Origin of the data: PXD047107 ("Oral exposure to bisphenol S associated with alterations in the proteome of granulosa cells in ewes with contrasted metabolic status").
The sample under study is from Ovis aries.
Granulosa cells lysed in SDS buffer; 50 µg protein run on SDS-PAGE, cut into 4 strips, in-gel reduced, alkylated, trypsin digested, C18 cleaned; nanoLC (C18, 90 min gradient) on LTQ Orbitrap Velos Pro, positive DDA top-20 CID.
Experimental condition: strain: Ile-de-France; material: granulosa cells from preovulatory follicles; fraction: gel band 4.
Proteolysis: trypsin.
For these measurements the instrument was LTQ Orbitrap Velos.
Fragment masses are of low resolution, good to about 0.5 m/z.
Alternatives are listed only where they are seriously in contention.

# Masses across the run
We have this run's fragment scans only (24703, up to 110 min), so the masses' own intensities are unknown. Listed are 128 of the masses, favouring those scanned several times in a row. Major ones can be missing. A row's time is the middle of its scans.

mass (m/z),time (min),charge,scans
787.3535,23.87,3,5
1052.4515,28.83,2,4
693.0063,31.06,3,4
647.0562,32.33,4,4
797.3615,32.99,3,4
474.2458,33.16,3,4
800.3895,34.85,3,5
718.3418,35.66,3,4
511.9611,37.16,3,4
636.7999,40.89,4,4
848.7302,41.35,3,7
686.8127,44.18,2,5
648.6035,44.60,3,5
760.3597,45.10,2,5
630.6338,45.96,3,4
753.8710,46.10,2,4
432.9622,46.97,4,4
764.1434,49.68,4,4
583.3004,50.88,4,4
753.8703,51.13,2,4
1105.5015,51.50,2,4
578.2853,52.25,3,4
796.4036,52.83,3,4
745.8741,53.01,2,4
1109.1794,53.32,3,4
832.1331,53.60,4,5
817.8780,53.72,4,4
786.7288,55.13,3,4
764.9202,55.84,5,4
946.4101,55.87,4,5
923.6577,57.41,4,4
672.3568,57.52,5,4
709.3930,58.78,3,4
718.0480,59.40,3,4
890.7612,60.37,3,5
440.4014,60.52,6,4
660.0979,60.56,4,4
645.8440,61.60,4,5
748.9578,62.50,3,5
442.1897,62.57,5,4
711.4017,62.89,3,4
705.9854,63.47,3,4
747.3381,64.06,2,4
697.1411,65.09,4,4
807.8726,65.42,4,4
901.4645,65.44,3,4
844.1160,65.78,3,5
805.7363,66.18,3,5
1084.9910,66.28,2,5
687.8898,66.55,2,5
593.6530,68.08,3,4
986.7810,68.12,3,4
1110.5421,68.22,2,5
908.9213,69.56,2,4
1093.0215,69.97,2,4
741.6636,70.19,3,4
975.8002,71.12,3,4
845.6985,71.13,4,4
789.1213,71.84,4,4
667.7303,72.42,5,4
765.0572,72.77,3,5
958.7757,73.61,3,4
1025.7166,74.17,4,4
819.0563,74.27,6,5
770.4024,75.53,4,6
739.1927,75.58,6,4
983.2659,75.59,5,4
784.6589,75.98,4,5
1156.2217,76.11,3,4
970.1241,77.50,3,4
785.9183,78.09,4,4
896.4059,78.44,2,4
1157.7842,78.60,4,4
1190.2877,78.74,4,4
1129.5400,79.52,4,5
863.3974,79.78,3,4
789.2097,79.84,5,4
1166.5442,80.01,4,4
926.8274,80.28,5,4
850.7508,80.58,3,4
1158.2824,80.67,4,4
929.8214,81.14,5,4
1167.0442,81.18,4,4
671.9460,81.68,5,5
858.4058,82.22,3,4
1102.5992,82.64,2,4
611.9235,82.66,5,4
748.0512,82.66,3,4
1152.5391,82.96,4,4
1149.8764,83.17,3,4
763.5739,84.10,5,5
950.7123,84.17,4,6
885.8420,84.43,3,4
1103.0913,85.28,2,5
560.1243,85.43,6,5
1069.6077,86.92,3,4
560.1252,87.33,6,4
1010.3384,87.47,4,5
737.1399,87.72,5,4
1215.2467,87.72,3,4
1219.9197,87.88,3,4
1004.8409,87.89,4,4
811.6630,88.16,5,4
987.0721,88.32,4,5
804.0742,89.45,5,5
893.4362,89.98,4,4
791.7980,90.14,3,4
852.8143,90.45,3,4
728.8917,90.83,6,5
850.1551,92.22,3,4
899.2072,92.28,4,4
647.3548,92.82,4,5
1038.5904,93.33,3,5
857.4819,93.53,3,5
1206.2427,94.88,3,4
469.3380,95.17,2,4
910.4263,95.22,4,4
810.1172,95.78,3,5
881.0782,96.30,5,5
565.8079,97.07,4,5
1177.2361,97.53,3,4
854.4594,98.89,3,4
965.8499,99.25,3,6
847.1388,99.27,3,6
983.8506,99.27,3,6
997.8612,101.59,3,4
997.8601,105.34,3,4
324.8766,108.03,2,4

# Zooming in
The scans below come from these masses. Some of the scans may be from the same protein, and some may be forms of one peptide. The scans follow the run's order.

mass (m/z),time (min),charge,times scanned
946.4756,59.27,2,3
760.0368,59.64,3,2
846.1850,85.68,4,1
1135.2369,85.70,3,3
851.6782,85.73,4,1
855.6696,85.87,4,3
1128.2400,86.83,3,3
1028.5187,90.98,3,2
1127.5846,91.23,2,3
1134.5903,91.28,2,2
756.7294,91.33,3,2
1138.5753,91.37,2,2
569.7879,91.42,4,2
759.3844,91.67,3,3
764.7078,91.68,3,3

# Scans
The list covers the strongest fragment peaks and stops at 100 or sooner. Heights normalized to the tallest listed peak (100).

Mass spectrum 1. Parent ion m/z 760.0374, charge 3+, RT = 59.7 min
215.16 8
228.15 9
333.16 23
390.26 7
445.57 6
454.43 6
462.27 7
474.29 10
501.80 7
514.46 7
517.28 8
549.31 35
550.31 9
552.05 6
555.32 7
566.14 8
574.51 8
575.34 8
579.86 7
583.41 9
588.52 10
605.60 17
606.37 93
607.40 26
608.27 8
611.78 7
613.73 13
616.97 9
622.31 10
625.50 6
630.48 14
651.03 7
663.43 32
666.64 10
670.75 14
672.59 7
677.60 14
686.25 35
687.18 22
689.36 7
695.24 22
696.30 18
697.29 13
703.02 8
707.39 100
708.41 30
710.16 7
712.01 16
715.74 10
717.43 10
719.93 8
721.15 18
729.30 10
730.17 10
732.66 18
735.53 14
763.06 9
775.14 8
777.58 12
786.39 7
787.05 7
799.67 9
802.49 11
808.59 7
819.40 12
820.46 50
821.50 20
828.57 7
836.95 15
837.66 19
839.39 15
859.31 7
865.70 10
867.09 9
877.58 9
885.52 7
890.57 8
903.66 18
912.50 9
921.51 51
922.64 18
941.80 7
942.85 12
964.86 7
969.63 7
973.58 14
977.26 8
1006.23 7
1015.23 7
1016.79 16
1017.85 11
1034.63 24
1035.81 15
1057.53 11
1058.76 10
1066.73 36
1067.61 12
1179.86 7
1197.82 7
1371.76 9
Ions assigned: 333.16 -> y(2), 454.43 -> b(8)²⁺, 462.27 -> y(3), 549.31 -> y(4), 550.31 -> y(4)+i, 606.37 -> y(5), 607.40 -> y(5)+i, 686.25 -> y(12)²⁺, 689.36 -> y(6)-H2O, 707.39 -> y(6), 708.41 -> y(6)+i, 777.58 -> b(14)-H2O²⁺, 786.39 -> b(14)²⁺, 802.49 -> y(7)-H2O, 819.40 -> b(7)-NH3, 820.46 -> y(7), 821.50 -> y(7)+i, 836.95 -> b(15)²⁺, 865.70 -> b(16)²⁺, 921.51 -> y(8), 922.64 -> y(8)+i, 973.58 -> b(18)²⁺, 1034.63 -> y(9), 1035.81 -> y(9)+i, 1057.53 -> b(19)-H2O²⁺, 1066.73 -> b(19)²⁺, 1371.76 -> y(12)
Peptide call: QSNSK[Carbamidomethyl]YAASSYLTLTGSEWK
Estimated confidence: 30%
Could also be: [Carbamidomethyl]-QSNSKYAASSYLTLTGSEWK (prob. 25%); something else (prob. 45%)
Same sequence; the site is what is uncertain.

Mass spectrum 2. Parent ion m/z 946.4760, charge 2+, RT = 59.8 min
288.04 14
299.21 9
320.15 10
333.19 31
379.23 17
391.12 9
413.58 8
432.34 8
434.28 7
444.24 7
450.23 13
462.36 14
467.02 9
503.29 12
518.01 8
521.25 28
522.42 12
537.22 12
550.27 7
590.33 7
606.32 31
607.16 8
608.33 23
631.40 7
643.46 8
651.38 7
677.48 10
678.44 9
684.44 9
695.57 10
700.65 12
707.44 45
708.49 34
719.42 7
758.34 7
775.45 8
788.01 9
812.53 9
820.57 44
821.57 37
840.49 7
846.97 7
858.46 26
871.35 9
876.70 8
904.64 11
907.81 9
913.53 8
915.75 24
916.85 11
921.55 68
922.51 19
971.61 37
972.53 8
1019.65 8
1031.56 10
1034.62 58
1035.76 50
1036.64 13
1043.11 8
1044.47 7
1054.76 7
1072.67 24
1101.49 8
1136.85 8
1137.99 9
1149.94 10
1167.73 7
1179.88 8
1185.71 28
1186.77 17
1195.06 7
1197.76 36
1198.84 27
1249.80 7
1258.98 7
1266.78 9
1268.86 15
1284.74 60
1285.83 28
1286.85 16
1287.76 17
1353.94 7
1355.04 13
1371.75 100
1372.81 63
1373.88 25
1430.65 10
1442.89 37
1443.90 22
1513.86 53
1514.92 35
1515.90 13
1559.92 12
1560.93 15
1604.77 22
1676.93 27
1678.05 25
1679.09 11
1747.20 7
Ions assigned: 333.19 -> y(2), 379.23 -> b(3), 432.34 -> b(4)-H2O, 444.24 -> y(3)-H2O, 450.23 -> b(4), 462.36 -> y(3), 503.29 -> b(5)-H2O, 518.01 -> y(9)²⁺, 521.25 -> b(5), 522.42 -> b(5)+i, 590.33 -> b(6)-H2O, 606.32 -> y(5), 607.16 -> y(5)+i, 608.33 -> b(6), 677.48 -> b(7)-H2O or y(12)-H2O²⁺, 695.57 -> b(7), 707.44 -> y(6), 820.57 -> y(7), 840.49 -> b(8)-H2O, 858.46 -> b(8), 921.55 -> y(8), 922.51 -> y(8)+i, 971.61 -> b(9), 972.53 -> b(9)+i, 1034.62 -> y(9), 1054.76 -> b(10)-H2O, 1072.67 -> b(10), 1167.73 -> b(11)-H2O, 1185.71 -> b(11), 1186.77 -> b(11)+i, 1197.76 -> y(10), 1198.84 -> y(10)+i, 1284.74 -> y(11), 1285.83 -> y(11)+i, 1371.75 -> y(12), 1372.81 -> y(12)+i, 1442.89 -> y(13), 1443.90 -> y(13)+i, 1513.86 -> y(14), 1514.92 -> y(14)+i, 1559.92 -> b(15), 1676.93 -> y(15), 1678.05 -> y(15)+i
Peptide call: SKYAASSYLTLTGSEWK
Estimated confidence: 99%

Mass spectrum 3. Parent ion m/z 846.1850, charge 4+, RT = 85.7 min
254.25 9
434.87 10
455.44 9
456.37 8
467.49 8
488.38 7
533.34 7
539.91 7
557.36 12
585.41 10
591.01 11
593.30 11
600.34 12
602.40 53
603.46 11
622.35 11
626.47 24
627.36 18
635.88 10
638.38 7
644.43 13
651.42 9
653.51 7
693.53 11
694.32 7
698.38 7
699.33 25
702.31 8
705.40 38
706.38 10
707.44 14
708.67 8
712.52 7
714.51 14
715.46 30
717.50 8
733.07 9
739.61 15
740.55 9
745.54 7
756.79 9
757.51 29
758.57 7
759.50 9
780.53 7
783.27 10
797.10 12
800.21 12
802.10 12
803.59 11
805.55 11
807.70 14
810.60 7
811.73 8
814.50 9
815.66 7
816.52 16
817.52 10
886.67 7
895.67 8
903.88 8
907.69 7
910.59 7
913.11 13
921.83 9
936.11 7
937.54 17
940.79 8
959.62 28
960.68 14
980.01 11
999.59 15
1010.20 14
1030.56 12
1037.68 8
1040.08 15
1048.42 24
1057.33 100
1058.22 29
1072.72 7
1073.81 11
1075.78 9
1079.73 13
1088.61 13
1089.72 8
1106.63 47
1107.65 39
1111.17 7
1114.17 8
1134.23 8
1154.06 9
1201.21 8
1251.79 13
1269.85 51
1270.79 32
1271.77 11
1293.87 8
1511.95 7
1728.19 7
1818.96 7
Ions assigned: 254.25 -> b(3)-H2O, 488.38 -> y(4), 585.41 -> y(5)-NH3, 602.40 -> y(5), 603.46 -> y(5)+i, 644.43 -> b(6), 698.38 -> y(6)-NH3, 705.40 -> y(20)³⁺, 712.52 -> b(13)²⁺, 715.46 -> y(6), 757.51 -> b(7), 758.57 -> b(7)+i, 759.50 -> y(21)³⁺, 780.53 -> y(14)²⁺, 805.55 -> b(15)²⁺, 816.52 -> y(7), 817.52 -> y(7)+i, 959.62 -> b(9), 980.01 -> y(18)²⁺, 1037.68 -> y(28)³⁺, 1057.33 -> y(20)²⁺, 1088.61 -> b(10)-H2O, 1089.72 -> b(10)-H2O+i, 1106.63 -> b(10), 1107.65 -> b(10)+i, 1154.06 -> b(21)²⁺, 1269.85 -> y(23)²⁺, 1511.95 -> b(28)²⁺
Peptide call: ATVVC[Carbamidomethyl]LISDFYPGSVNVVWKADGSTINQNVK
Estimated confidence: 99%

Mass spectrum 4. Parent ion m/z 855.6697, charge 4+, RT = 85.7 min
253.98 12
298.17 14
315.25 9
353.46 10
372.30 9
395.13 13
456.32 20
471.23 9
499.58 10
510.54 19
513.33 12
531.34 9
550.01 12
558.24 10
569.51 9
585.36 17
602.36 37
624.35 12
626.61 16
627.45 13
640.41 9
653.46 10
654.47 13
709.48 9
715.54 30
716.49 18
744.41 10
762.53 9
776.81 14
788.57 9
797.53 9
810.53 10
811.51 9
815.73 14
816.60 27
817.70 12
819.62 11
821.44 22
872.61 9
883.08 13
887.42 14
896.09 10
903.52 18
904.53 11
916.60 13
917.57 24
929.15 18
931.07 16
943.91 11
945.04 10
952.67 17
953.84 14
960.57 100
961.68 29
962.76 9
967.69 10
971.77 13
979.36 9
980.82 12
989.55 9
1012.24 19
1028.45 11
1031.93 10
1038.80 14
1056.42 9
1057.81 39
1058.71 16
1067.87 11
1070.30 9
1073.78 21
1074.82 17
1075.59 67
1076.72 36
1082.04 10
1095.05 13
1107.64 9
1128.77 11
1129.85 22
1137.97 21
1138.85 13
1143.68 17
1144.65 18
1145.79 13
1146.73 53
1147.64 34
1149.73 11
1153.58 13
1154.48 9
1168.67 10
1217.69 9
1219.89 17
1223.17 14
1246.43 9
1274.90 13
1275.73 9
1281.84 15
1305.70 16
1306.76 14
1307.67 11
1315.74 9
Ions assigned: 513.33 -> b(5)-H2O, 531.34 -> b(5), 602.36 -> y(5), 715.54 -> y(6), 816.60 -> y(7), 817.70 -> y(7)+i, 903.52 -> y(8), 904.53 -> y(8)+i, 931.07 -> b(17)²⁺, 960.57 -> y(9), 961.68 -> y(9)+i, 1073.78 -> b(19)²⁺, 1075.59 -> y(10), 1076.72 -> y(10)+i, 1144.65 -> b(10), 1145.79 -> b(10)+i, 1146.73 -> y(11), 1147.64 -> y(11)+i, 1274.90 -> y(12), 1275.73 -> y(12)+i
Peptide call: ATVVC[Carbamidomethyl]LISDFYPGSVNVVWKADGSTINQNVK with a calcium ion in place of two protons (+37.947 Da); the site is not settled
Estimated confidence: 40%
Could also be: something else (prob. 60%)

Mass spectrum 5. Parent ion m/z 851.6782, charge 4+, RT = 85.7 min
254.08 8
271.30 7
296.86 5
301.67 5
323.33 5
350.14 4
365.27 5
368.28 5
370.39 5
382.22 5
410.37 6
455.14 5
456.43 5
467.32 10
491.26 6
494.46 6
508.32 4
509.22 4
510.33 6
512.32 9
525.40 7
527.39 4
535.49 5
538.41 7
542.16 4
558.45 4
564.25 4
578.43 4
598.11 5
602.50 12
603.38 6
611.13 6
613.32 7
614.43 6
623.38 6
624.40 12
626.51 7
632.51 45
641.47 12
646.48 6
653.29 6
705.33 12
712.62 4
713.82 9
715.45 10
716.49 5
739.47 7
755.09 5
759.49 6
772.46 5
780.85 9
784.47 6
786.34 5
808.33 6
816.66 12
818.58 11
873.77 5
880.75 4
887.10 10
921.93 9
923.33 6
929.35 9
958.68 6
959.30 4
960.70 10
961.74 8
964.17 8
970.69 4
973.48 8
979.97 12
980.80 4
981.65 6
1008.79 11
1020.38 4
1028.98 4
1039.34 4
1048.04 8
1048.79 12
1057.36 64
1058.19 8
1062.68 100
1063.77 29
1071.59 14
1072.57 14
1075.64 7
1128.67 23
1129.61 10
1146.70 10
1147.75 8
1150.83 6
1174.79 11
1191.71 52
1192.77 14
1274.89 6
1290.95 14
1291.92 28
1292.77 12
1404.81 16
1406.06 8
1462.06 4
Compared with scan 3, this peptide measures about 21.97 Da heavier. Shared peaks include that scan's y(5), y(6), y(14)²⁺, y(18)²⁺, y(20)²⁺ and y(20)³⁺. Shifted by that mass: that scan's b(9) to 981.65, b(10) to 1128.67.
Ions assigned: 602.50 -> y(5), 603.38 -> y(5)+i, 626.51 -> b(6)-H2O, 705.33 -> y(20)³⁺, 715.45 -> y(6), 716.49 -> y(6)+i, 780.85 -> y(14)²⁺, 816.66 -> y(7) or b(15)²⁺, 887.10 -> y(16)²⁺, 960.70 -> y(9), 979.97 -> y(18)²⁺, 981.65 -> b(9), 1008.79 -> y(19)²⁺, 1057.36 -> y(20)²⁺, 1075.64 -> y(10), 1128.67 -> b(10), 1129.61 -> b(10)+i, 1146.70 -> y(11), 1147.75 -> y(11)+i, 1274.89 -> y(12), 1291.92 -> b(11), 1292.77 -> b(11)+i
Peptide call: ATVVC[Carbamidomethyl]LISDFYPGSVNVVWKADGSTINQNVK + a sodium ion in place of a proton (+21.982 Da) (site open)
Estimated confidence: 90%

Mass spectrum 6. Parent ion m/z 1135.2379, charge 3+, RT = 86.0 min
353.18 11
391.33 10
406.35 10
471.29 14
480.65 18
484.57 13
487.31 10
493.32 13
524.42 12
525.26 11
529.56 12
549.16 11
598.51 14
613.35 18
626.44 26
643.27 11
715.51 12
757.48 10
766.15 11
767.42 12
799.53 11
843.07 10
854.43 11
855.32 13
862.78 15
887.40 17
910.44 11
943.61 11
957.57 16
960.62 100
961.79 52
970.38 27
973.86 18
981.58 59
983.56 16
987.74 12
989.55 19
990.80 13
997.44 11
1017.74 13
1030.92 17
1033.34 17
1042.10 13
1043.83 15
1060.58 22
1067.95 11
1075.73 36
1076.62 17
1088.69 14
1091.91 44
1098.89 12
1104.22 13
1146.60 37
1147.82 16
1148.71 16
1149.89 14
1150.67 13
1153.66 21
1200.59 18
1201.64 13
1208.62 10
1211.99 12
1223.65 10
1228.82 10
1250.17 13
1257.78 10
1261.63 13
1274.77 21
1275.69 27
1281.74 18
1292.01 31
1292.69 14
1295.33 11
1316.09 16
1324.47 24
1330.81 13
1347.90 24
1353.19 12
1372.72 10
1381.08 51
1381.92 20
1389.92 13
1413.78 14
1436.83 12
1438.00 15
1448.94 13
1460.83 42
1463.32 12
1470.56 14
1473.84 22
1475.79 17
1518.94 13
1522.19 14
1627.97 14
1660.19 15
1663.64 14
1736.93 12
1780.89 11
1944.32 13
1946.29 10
Ions assigned: 626.44 -> b(6)-H2O, 715.51 -> y(6), 757.48 -> b(7), 799.53 -> y(7)-NH3, 887.40 -> y(16)²⁺, 943.61 -> y(9)-NH3, 960.62 -> y(9), 961.79 -> y(9)+i, 981.58 -> b(9), 1075.73 -> y(10), 1076.62 -> y(10)+i, 1146.60 -> y(11), 1257.78 -> y(12)-NH3, 1274.77 -> y(12), 1324.47 -> y(24)²⁺, 1381.08 -> y(25)²⁺, 1460.83 -> y(13)
Peptide call: ATVVC[Carbamidomethyl]LISDFYPGSVNVVWKADGSTINQNVK + a sodium ion in place of a proton (+21.982 Da) (site open)
Estimated confidence: 40%
Could also be: something else (prob. 60%)

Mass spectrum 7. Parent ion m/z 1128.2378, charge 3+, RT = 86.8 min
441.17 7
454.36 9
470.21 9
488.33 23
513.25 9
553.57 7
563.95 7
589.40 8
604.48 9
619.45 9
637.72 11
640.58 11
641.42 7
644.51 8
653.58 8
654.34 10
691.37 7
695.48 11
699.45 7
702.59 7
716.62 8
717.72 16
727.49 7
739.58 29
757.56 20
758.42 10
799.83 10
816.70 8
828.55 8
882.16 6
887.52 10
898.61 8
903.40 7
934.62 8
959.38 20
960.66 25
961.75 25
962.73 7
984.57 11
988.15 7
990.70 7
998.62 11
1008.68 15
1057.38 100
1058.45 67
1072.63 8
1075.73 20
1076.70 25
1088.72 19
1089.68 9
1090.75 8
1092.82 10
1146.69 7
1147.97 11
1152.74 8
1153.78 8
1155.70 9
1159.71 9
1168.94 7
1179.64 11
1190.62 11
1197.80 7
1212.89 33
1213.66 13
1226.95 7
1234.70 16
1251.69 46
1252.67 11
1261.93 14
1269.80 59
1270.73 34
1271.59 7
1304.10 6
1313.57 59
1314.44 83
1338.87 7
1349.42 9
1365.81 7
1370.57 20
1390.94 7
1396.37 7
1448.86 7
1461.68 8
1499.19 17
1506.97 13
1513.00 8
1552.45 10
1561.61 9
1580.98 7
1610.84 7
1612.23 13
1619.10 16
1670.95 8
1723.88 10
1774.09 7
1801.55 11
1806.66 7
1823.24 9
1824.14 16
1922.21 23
Ions assigned: 488.33 -> y(4), 644.51 -> b(6), 654.34 -> y(18)³⁺, 739.58 -> b(7)-H2O, 757.56 -> b(7), 758.42 -> b(7)+i, 816.70 -> y(7), 887.52 -> y(16)²⁺, 960.66 -> y(9), 1057.38 -> y(20)²⁺, 1075.73 -> y(10), 1088.72 -> b(10)-H2O, 1089.68 -> b(10)-H2O+i, 1146.69 -> y(11), 1212.89 -> y(22)²⁺, 1251.69 -> b(11)-H2O, 1252.67 -> b(11)-H2O+i, 1269.80 -> b(11), 1270.73 -> b(11)+i, 1313.57 -> y(24)²⁺, 1338.87 -> a(12), 1370.57 -> y(25)²⁺, 1506.97 -> y(27)²⁺, 1619.10 -> b(30)²⁺, 1774.09 -> y(16), 1824.14 -> b(17)
Peptide call: ATVVC[Carbamidomethyl]LISDFYPGSVN[Deamidated]VVWKADGSTINQNVK
Estimated confidence: 45%
Could also be: ATVVC[Carbamidomethyl]LISDFYPGSVNVVWKADGSTIN[Deamidated]QNVK (prob. 20%); something else (prob. 35%)
Same sequence; the site is what is uncertain.

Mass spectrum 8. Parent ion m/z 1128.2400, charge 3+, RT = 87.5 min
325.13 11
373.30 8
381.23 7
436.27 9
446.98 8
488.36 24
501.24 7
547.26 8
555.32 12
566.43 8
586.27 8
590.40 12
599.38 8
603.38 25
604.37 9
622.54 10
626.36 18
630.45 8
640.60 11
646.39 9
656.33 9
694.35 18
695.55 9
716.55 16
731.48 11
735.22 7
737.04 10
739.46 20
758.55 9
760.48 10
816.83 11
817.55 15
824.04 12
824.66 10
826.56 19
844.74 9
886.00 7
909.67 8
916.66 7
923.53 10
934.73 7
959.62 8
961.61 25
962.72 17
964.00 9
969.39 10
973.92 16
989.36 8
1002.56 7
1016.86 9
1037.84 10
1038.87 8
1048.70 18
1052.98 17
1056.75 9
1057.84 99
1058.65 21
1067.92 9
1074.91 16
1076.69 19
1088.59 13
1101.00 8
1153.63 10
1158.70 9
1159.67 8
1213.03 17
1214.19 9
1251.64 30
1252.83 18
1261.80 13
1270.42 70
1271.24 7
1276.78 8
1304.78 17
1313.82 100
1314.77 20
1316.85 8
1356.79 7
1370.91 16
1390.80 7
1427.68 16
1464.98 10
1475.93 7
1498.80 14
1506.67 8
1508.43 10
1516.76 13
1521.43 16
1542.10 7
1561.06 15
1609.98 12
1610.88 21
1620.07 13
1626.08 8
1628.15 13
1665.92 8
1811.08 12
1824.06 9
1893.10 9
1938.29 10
Ions assigned: 488.36 -> y(4), 603.38 -> y(5), 604.37 -> y(5)+i, 626.36 -> b(6)-H2O, 716.55 -> y(6), 731.48 -> y(13)²⁺, 739.46 -> b(7)-H2O, 817.55 -> y(7), 826.56 -> b(8)-H2O, 959.62 -> b(9), 961.61 -> y(9), 962.72 -> y(9)+i, 1057.84 -> y(20)²⁺, 1076.69 -> y(10), 1088.59 -> b(10)-H2O, 1213.03 -> y(22)²⁺, 1251.64 -> b(11)-H2O, 1252.83 -> b(11)-H2O+i, 1270.42 -> y(23)²⁺, 1313.82 -> y(24)²⁺, 1390.80 -> b(26)²⁺, 1561.06 -> y(14) or b(29)-NH3²⁺, 1609.98 -> b(15) or b(30)-H2O²⁺
Peptide call: ATVVC[Carbamidomethyl]LISDFYPGSVNVVWKADGSTIN[Deamidated]QNVK
Estimated confidence: 60%
Could also be: ATVVC[Carbamidomethyl]LISDFYPGSVNVVWKADGSTINQN[Deamidated]VK (prob. 25%); something else (prob. 15%)
Same sequence; the site is what is uncertain.

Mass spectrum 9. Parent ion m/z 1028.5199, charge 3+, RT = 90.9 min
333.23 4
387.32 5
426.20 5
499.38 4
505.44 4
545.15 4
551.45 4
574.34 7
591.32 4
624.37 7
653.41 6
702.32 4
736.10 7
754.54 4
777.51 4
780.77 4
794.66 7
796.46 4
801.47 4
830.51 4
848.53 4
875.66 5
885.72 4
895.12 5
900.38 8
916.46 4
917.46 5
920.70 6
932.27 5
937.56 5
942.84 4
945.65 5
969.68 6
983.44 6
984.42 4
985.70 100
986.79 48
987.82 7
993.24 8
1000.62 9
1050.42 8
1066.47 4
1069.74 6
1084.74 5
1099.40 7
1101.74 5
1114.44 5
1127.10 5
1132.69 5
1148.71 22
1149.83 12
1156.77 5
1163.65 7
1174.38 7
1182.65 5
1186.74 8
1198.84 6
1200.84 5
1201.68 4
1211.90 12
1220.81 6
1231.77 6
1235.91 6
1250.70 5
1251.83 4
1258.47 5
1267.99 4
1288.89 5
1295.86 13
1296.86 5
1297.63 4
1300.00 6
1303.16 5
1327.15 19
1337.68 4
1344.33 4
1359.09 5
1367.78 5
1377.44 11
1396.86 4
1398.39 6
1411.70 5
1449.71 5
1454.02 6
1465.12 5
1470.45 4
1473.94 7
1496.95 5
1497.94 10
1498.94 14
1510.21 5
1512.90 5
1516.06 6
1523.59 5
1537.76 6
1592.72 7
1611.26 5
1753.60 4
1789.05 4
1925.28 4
Ions assigned: 551.45 -> b(10)²⁺, 830.51 -> b(7), 895.12 -> b(16)²⁺, 985.70 -> y(9), 986.79 -> y(9)+i, 1101.74 -> b(10), 1148.71 -> y(10), 1149.83 -> y(10)+i, 1200.84 -> b(11), 1201.68 -> b(11)+i, 1295.86 -> y(11), 1296.86 -> y(11)+i, 1327.15 -> b(24)²⁺, 1473.94 -> b(13), 1497.94 -> y(13), 1789.05 -> b(16)
Peptide call: EELDTNKATVVC[Carbamidomethyl]LISDFYPGSVNVVWK
Estimated confidence: 90%

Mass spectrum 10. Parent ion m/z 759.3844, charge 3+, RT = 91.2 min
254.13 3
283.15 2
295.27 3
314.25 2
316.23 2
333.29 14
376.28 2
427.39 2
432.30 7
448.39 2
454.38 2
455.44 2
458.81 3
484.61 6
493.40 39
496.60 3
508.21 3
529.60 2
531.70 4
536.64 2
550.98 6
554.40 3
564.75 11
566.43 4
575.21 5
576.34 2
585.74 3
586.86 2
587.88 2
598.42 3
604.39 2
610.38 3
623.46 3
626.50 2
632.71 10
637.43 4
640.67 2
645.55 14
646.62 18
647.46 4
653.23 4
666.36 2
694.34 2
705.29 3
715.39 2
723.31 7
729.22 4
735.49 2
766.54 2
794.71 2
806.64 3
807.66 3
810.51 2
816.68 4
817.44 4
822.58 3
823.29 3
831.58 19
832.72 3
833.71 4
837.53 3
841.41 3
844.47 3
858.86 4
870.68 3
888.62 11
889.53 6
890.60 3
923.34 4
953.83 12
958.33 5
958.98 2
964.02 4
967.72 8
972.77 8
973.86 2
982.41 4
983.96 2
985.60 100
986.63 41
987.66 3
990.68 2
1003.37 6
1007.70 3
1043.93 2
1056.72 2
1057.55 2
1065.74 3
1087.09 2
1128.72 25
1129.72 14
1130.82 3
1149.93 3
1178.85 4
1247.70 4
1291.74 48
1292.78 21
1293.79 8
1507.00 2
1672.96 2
Compared with scan 5, this peptide measures about 1127.55 Da lighter. Recurring here: scan 5's b(10) and b(11). Shifted by that mass, divided by the ion's charge: that scan's y(20)²⁺ to 493.40 (y(9)²⁺ here).
Ions assigned: 316.23 -> y(2)-NH3, 333.29 -> y(2), 432.30 -> y(3), 493.40 -> y(9)²⁺, 564.75 -> b(10)²⁺, 626.50 -> b(6)-H2O, 645.55 -> y(5), 646.62 -> b(11)²⁺, 831.58 -> y(7), 832.72 -> y(7)+i, 844.47 -> b(8), 870.68 -> y(8)-H2O, 888.62 -> y(8), 889.53 -> y(8)+i, 953.83 -> y(16)²⁺, 967.72 -> y(9)-H2O, 985.60 -> y(9), 986.63 -> y(9)+i, 1065.74 -> b(19)²⁺, 1128.72 -> b(10), 1129.72 -> b(10)+i, 1291.74 -> b(11), 1292.78 -> b(11)+i
Peptide call: ATVVC[Carbamidomethyl]LISDFYPGSVNVVWK with a sodium ion in place of a proton (+21.982 Da); the site is not settled
Estimated confidence: 90%

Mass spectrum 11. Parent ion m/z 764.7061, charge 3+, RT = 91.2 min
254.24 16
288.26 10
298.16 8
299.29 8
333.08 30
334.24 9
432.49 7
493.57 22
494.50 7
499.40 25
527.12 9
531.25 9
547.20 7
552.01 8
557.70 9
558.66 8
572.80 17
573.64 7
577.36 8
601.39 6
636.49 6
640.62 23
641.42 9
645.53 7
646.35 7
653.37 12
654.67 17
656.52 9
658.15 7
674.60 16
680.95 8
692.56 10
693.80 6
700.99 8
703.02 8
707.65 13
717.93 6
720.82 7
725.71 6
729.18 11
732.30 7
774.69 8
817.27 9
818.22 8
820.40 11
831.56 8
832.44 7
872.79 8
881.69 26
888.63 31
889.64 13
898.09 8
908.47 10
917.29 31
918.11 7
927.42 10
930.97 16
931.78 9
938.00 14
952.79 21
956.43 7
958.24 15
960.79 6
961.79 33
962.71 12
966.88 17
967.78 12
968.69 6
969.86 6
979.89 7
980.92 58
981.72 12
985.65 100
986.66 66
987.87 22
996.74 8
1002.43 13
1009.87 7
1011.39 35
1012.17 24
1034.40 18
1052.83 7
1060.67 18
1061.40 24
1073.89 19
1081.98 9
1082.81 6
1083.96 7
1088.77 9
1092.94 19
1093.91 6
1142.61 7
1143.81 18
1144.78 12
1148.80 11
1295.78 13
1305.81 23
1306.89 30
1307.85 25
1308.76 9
Against scan 10, the neutral mass is about 15.97 Da heavier. Shared peaks include that scan's y(3), y(7), y(8), y(9) and y(9)²⁺. Moved by the same mass, divided by the ion's charge: that scan's b(10)²⁺ to 572.80, b(11)²⁺ to 654.67, b(19)²⁺ to 1073.89, y(16)²⁺ to 961.79.
Ions assigned: 254.24 -> b(3)-H2O, 432.49 -> y(3), 493.57 -> y(9)²⁺, 531.25 -> b(5) or y(4), 572.80 -> b(10)²⁺, 654.67 -> b(11)²⁺, 703.02 -> b(12)²⁺, 831.56 -> y(7), 881.69 -> y(15)²⁺ or b(16)²⁺, 888.63 -> y(8), 889.64 -> y(8)+i, 930.97 -> b(17)²⁺, 961.79 -> y(16)²⁺, 980.92 -> b(18)²⁺, 985.65 -> y(9), 986.66 -> y(9)+i, 1011.39 -> y(17)²⁺, 1060.67 -> y(18)²⁺, 1073.89 -> b(19)²⁺, 1148.80 -> y(10), 1295.78 -> y(11)
Peptide call: ATVVC[Carbamidomethyl]LISDFYPGSVNVVWK and a calcium ion in place of two protons (+37.947 Da), position not fixed by the fragments
Estimated confidence: 90%

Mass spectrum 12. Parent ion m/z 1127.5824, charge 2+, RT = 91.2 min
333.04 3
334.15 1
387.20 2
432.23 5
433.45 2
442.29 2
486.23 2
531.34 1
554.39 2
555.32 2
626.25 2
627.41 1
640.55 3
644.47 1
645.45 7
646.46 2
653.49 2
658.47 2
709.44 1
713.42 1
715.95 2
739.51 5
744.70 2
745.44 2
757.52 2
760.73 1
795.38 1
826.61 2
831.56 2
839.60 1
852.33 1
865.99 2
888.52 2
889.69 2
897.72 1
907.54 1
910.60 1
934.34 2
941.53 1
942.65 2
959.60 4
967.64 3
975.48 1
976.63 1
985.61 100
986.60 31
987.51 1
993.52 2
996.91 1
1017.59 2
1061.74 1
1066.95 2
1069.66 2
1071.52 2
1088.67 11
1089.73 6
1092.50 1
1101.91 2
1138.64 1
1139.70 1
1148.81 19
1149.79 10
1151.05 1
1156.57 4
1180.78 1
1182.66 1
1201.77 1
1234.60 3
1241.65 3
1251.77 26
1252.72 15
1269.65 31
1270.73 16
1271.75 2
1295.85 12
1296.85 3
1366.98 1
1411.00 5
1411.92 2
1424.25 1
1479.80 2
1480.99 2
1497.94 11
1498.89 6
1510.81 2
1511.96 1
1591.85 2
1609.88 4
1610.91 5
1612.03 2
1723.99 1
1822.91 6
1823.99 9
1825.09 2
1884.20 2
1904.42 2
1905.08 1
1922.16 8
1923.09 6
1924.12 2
Relative to scan 10, the neutral mass is about 21.98 Da lighter. The peaks in common include that scan's y(2), y(3), y(5), y(7) and y(9). Shifted by that mass: that scan's b(11) to 1269.65.
Ions assigned: 333.04 -> y(2), 432.23 -> y(3), 626.25 -> b(6)-H2O, 645.45 -> y(5), 646.46 -> y(5)+i, 739.51 -> b(7)-H2O, 757.52 -> b(7), 831.56 -> y(7), 959.60 -> b(9), 967.64 -> y(9)-H2O, 985.61 -> y(9), 986.60 -> y(9)+i, 1088.67 -> b(10)-H2O, 1089.73 -> b(10)-H2O+i, 1148.81 -> y(10), 1149.79 -> y(10)+i, 1241.65 -> a(11), 1251.77 -> b(11)-H2O, 1252.72 -> b(11)-H2O+i, 1269.65 -> b(11), 1270.73 -> b(11)+i, 1295.85 -> y(11), 1296.85 -> y(11)+i, 1411.00 -> y(12), 1411.92 -> y(12)+i, 1497.94 -> y(13), 1498.89 -> y(13)+i, 1591.85 -> b(15)-H2O, 1609.88 -> b(15), 1610.91 -> y(14), 1612.03 -> y(14)+i, 1822.91 -> b(17), 1823.99 -> b(17)+i, 1922.16 -> b(18), 1923.09 -> b(18)+i
Peptide call: ATVVC[Carbamidomethyl]LISDFYPGSVNVVWK
Estimated confidence: 99%

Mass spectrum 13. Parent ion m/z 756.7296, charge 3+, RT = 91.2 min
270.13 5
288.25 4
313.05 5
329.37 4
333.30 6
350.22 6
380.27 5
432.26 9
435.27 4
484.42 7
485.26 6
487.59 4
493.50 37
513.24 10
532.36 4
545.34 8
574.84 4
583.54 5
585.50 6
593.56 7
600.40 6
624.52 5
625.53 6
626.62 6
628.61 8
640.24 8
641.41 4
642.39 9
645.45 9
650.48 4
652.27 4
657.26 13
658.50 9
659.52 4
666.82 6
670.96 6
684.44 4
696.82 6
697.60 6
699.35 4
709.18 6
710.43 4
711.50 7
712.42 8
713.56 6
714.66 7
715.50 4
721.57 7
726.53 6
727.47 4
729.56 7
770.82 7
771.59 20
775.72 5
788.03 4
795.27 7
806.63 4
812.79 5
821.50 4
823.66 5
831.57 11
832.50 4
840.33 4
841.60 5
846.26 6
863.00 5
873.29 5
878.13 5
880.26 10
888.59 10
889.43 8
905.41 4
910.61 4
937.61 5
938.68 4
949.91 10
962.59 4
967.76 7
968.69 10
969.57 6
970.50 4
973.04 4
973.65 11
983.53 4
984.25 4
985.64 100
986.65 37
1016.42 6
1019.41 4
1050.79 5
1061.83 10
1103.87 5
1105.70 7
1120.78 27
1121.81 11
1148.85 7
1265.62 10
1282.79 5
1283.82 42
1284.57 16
Relative to scan 12, this peptide measures about 14.02 Da heavier. Shared peaks include that scan's y(2), y(3), y(5), y(7) and y(9). Shifted by that mass: scan 12's b(7) to 771.59, b(9) to 973.65, b(11) to 1283.82.
Ions assigned: 333.30 -> y(2), 432.26 -> y(3), 493.50 -> y(9)²⁺, 545.34 -> b(5), 642.39 -> b(11)²⁺, 645.45 -> y(5), 726.53 -> y(6)-H2O, 771.59 -> b(7), 831.57 -> y(7), 832.50 -> y(7)+i, 888.59 -> y(8), 949.91 -> y(16)²⁺, 968.69 -> b(18)²⁺ or y(9)-NH3, 973.65 -> b(9), 985.64 -> y(9), 986.65 -> y(9)+i, 1061.83 -> b(19)²⁺, 1120.78 -> b(10), 1121.81 -> b(10)+i, 1283.82 -> b(11)
Peptide call: ATVVC[Propionamide]LISDFYPGSVNVVWK
Estimated confidence: 85%
Could also be: something else (prob. 15%)

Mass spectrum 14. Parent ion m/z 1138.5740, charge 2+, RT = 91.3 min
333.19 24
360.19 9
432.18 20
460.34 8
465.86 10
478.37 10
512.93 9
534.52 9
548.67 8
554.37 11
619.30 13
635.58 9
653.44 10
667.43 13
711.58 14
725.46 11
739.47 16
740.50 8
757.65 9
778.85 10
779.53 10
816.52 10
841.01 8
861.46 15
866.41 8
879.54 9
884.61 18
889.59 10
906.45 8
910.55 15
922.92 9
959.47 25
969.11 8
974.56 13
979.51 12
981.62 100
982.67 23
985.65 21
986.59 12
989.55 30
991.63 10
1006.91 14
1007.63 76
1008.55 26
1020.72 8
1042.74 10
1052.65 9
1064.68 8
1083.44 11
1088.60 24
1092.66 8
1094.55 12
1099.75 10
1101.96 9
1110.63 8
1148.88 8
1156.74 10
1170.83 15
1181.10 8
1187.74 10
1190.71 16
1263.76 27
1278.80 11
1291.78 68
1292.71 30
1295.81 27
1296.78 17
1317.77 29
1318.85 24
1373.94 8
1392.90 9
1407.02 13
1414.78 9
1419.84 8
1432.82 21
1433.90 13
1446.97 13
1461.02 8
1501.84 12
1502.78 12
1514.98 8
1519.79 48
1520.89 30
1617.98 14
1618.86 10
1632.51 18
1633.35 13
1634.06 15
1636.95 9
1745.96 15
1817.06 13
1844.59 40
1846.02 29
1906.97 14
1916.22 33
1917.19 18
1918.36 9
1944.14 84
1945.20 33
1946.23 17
The same neutral mass as scan 10, in a different charge state and at about the same time. The peaks in common include that scan's b(11), y(2), y(3) and y(9).
Ions assigned: 333.19 -> y(2), 432.18 -> y(3), 739.47 -> b(7)-H2O, 740.50 -> b(7)-H2O+i, 757.65 -> b(7), 816.52 -> a(8), 981.62 -> b(9), 982.67 -> b(9)+i, 985.65 -> y(9), 986.59 -> y(9)+i, 1052.65 -> y(18)²⁺, 1110.63 -> b(10)-H2O, 1148.88 -> y(10), 1278.80 -> y(11)-NH3, 1291.78 -> b(11), 1292.71 -> b(11)+i, 1295.81 -> y(11), 1296.78 -> y(11)+i, 1414.78 -> y(12)-H2O, 1432.82 -> y(12), 1433.90 -> y(12)+i, 1501.84 -> y(13)-H2O, 1502.78 -> y(13)-NH3, 1519.79 -> y(13), 1520.89 -> y(13)+i, 1745.96 -> y(15) or b(16), 1944.14 -> b(18), 1945.20 -> b(18)+i
Peptide call: ATVVC[Carbamidomethyl]LISDFYPGSVNVVWK and a sodium ion in place of a proton (+21.982 Da), position not fixed by the fragments
Estimated confidence: 90%

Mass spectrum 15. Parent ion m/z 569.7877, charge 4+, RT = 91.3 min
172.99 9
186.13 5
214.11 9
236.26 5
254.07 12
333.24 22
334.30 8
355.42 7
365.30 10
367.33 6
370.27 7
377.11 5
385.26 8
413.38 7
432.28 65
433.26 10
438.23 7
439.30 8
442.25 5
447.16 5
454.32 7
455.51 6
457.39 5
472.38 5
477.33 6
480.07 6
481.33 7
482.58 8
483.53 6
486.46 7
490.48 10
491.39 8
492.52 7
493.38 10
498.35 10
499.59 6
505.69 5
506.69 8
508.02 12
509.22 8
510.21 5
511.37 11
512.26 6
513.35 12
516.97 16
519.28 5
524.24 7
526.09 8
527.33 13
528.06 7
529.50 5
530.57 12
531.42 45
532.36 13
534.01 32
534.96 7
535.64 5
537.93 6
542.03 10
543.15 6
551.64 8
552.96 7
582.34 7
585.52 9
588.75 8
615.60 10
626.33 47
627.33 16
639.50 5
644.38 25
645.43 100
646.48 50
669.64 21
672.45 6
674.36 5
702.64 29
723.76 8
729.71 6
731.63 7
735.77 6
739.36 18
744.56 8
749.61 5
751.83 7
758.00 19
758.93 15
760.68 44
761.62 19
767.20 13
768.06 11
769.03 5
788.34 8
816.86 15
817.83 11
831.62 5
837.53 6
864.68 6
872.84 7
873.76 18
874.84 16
The same neutral mass as scan 10, in a different charge state and at about the same time. Shared peaks include scan 10's y(2), y(3), y(5) and y(9)²⁺.
Ions assigned: 333.24 -> y(2), 432.28 -> y(3), 433.26 -> y(3)+i, 493.38 -> y(9)²⁺, 513.35 -> b(5)-H2O or y(4)-H2O, 531.42 -> y(4), 532.36 -> y(4)+i, 626.33 -> b(6)-H2O, 627.33 -> b(6)-H2O+i, 644.38 -> b(6), 645.43 -> y(5), 744.56 -> y(6), 758.00 -> b(14)-H2O²⁺, 760.68 -> y(13)²⁺, 767.20 -> b(14)²⁺, 816.86 -> y(14)²⁺ or b(15)²⁺, 873.76 -> y(15)²⁺ or b(16)²⁺
Peptide call: ATVVC[Carbamidomethyl]LISDFYPGSVNVVWK, carrying a sodium ion in place of a proton (+21.982 Da) at an undetermined site
Estimated confidence: 90%

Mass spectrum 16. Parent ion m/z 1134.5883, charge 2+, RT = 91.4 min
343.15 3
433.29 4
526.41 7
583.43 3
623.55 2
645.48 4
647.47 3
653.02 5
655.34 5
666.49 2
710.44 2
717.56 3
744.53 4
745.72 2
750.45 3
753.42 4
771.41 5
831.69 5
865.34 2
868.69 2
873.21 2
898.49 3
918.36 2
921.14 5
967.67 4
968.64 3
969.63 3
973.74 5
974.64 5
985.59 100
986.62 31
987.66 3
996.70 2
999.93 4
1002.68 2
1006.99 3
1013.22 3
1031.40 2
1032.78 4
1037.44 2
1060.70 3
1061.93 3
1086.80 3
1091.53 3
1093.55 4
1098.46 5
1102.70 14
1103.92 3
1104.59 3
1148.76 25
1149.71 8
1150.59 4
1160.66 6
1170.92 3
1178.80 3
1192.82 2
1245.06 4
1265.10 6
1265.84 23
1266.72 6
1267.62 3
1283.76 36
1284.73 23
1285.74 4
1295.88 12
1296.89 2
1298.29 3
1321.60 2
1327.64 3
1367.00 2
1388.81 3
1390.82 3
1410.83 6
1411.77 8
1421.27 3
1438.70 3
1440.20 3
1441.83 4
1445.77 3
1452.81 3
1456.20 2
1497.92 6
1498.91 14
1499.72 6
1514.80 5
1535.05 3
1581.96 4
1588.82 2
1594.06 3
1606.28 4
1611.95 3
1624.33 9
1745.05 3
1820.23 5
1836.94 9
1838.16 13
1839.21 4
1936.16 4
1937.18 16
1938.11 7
Ions assigned: none made
Peptide call: unassigned

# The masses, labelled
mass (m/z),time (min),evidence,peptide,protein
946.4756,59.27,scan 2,SKYAASSYLTLTGSEWK,Ig-like domain-containing protein (A0A836CU14)
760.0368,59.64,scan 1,QSNSK[Carbamidomethyl]YAASSYLTLTGSEWK (only a guess),"Ig-like domain-containing protein (A0A836CU14), if the peptide is right"
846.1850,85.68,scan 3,ATVVC[Carbamidomethyl]LISDFYPGSVNVVWKADGSTINQNVK,Ig-like domain-containing protein (A0A836CU14)
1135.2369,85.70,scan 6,ATVVC[Carbamidomethyl]LISDFYPGSVNVVWKADGSTINQNVK with a sodium ion in place of a proton (+21.982 Da); the site is not settled (only a guess),"Ig-like domain-containing protein (A0A836CU14), if the peptide is right"
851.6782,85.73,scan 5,"ATVVC[Carbamidomethyl]LISDFYPGSVNVVWKADGSTINQNVK plus a sodium ion in place of a proton (+21.982 Da), site not determined",Ig-like domain-containing protein (A0A836CU14)
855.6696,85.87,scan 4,ATVVC[Carbamidomethyl]LISDFYPGSVNVVWKADGSTINQNVK with a calcium ion in place of two protons (+37.947 Da); the site is not settled (only a guess),"Ig-like domain-containing protein (A0A836CU14), if the peptide is right"
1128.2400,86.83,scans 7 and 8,ATVVC[Carbamidomethyl]LISDFYPGSVNVVWKADGSTIN[Deamidated]QNVK (site uncertain),Ig-like domain-containing protein (A0A836CU14)
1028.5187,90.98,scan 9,EELDTNKATVVC[Carbamidomethyl]LISDFYPGSVNVVWK,Ig-like domain-containing protein (A0A836CU14)
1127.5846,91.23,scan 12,ATVVC[Carbamidomethyl]LISDFYPGSVNVVWK,Ig-like domain-containing protein (A0A836CU14)
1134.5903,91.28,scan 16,no label,-
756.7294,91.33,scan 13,ATVVC[Propionamide]LISDFYPGSVNVVWK,Ig-like domain-containing protein (A0A836CU14)
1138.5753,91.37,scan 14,ATVVC[Carbamidomethyl]LISDFYPGSVNVVWK with a sodium ion in place of a proton (+21.982 Da); the site is not settled,Ig-like domain-containing protein (A0A836CU14)
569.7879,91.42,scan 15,"ATVVC[Carbamidomethyl]LISDFYPGSVNVVWK, carrying a sodium ion in place of a proton (+21.982 Da) at an undetermined site",Ig-like domain-containing protein (A0A836CU14)
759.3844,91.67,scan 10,ATVVC[Carbamidomethyl]LISDFYPGSVNVVWK with a sodium ion in place of a proton (+21.982 Da); the site is not settled,Ig-like domain-containing protein (A0A836CU14)
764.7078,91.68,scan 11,ATVVC[Carbamidomethyl]LISDFYPGSVNVVWK + a calcium ion in place of two protons (+37.947 Da) (site open),Ig-like domain-containing protein (A0A836CU14)

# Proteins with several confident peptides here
- Scans 2, 3, 5, 8, 9, 10, 11, 12, 13, 14 and 15: 4 peptides of Ig-like domain-containing protein (JEQ12_007521, A0A836CU14). These scans cover residues 366-403 and 413-429 of its 455 residues. Scans 1, 4, 6 and 7 may belong here too.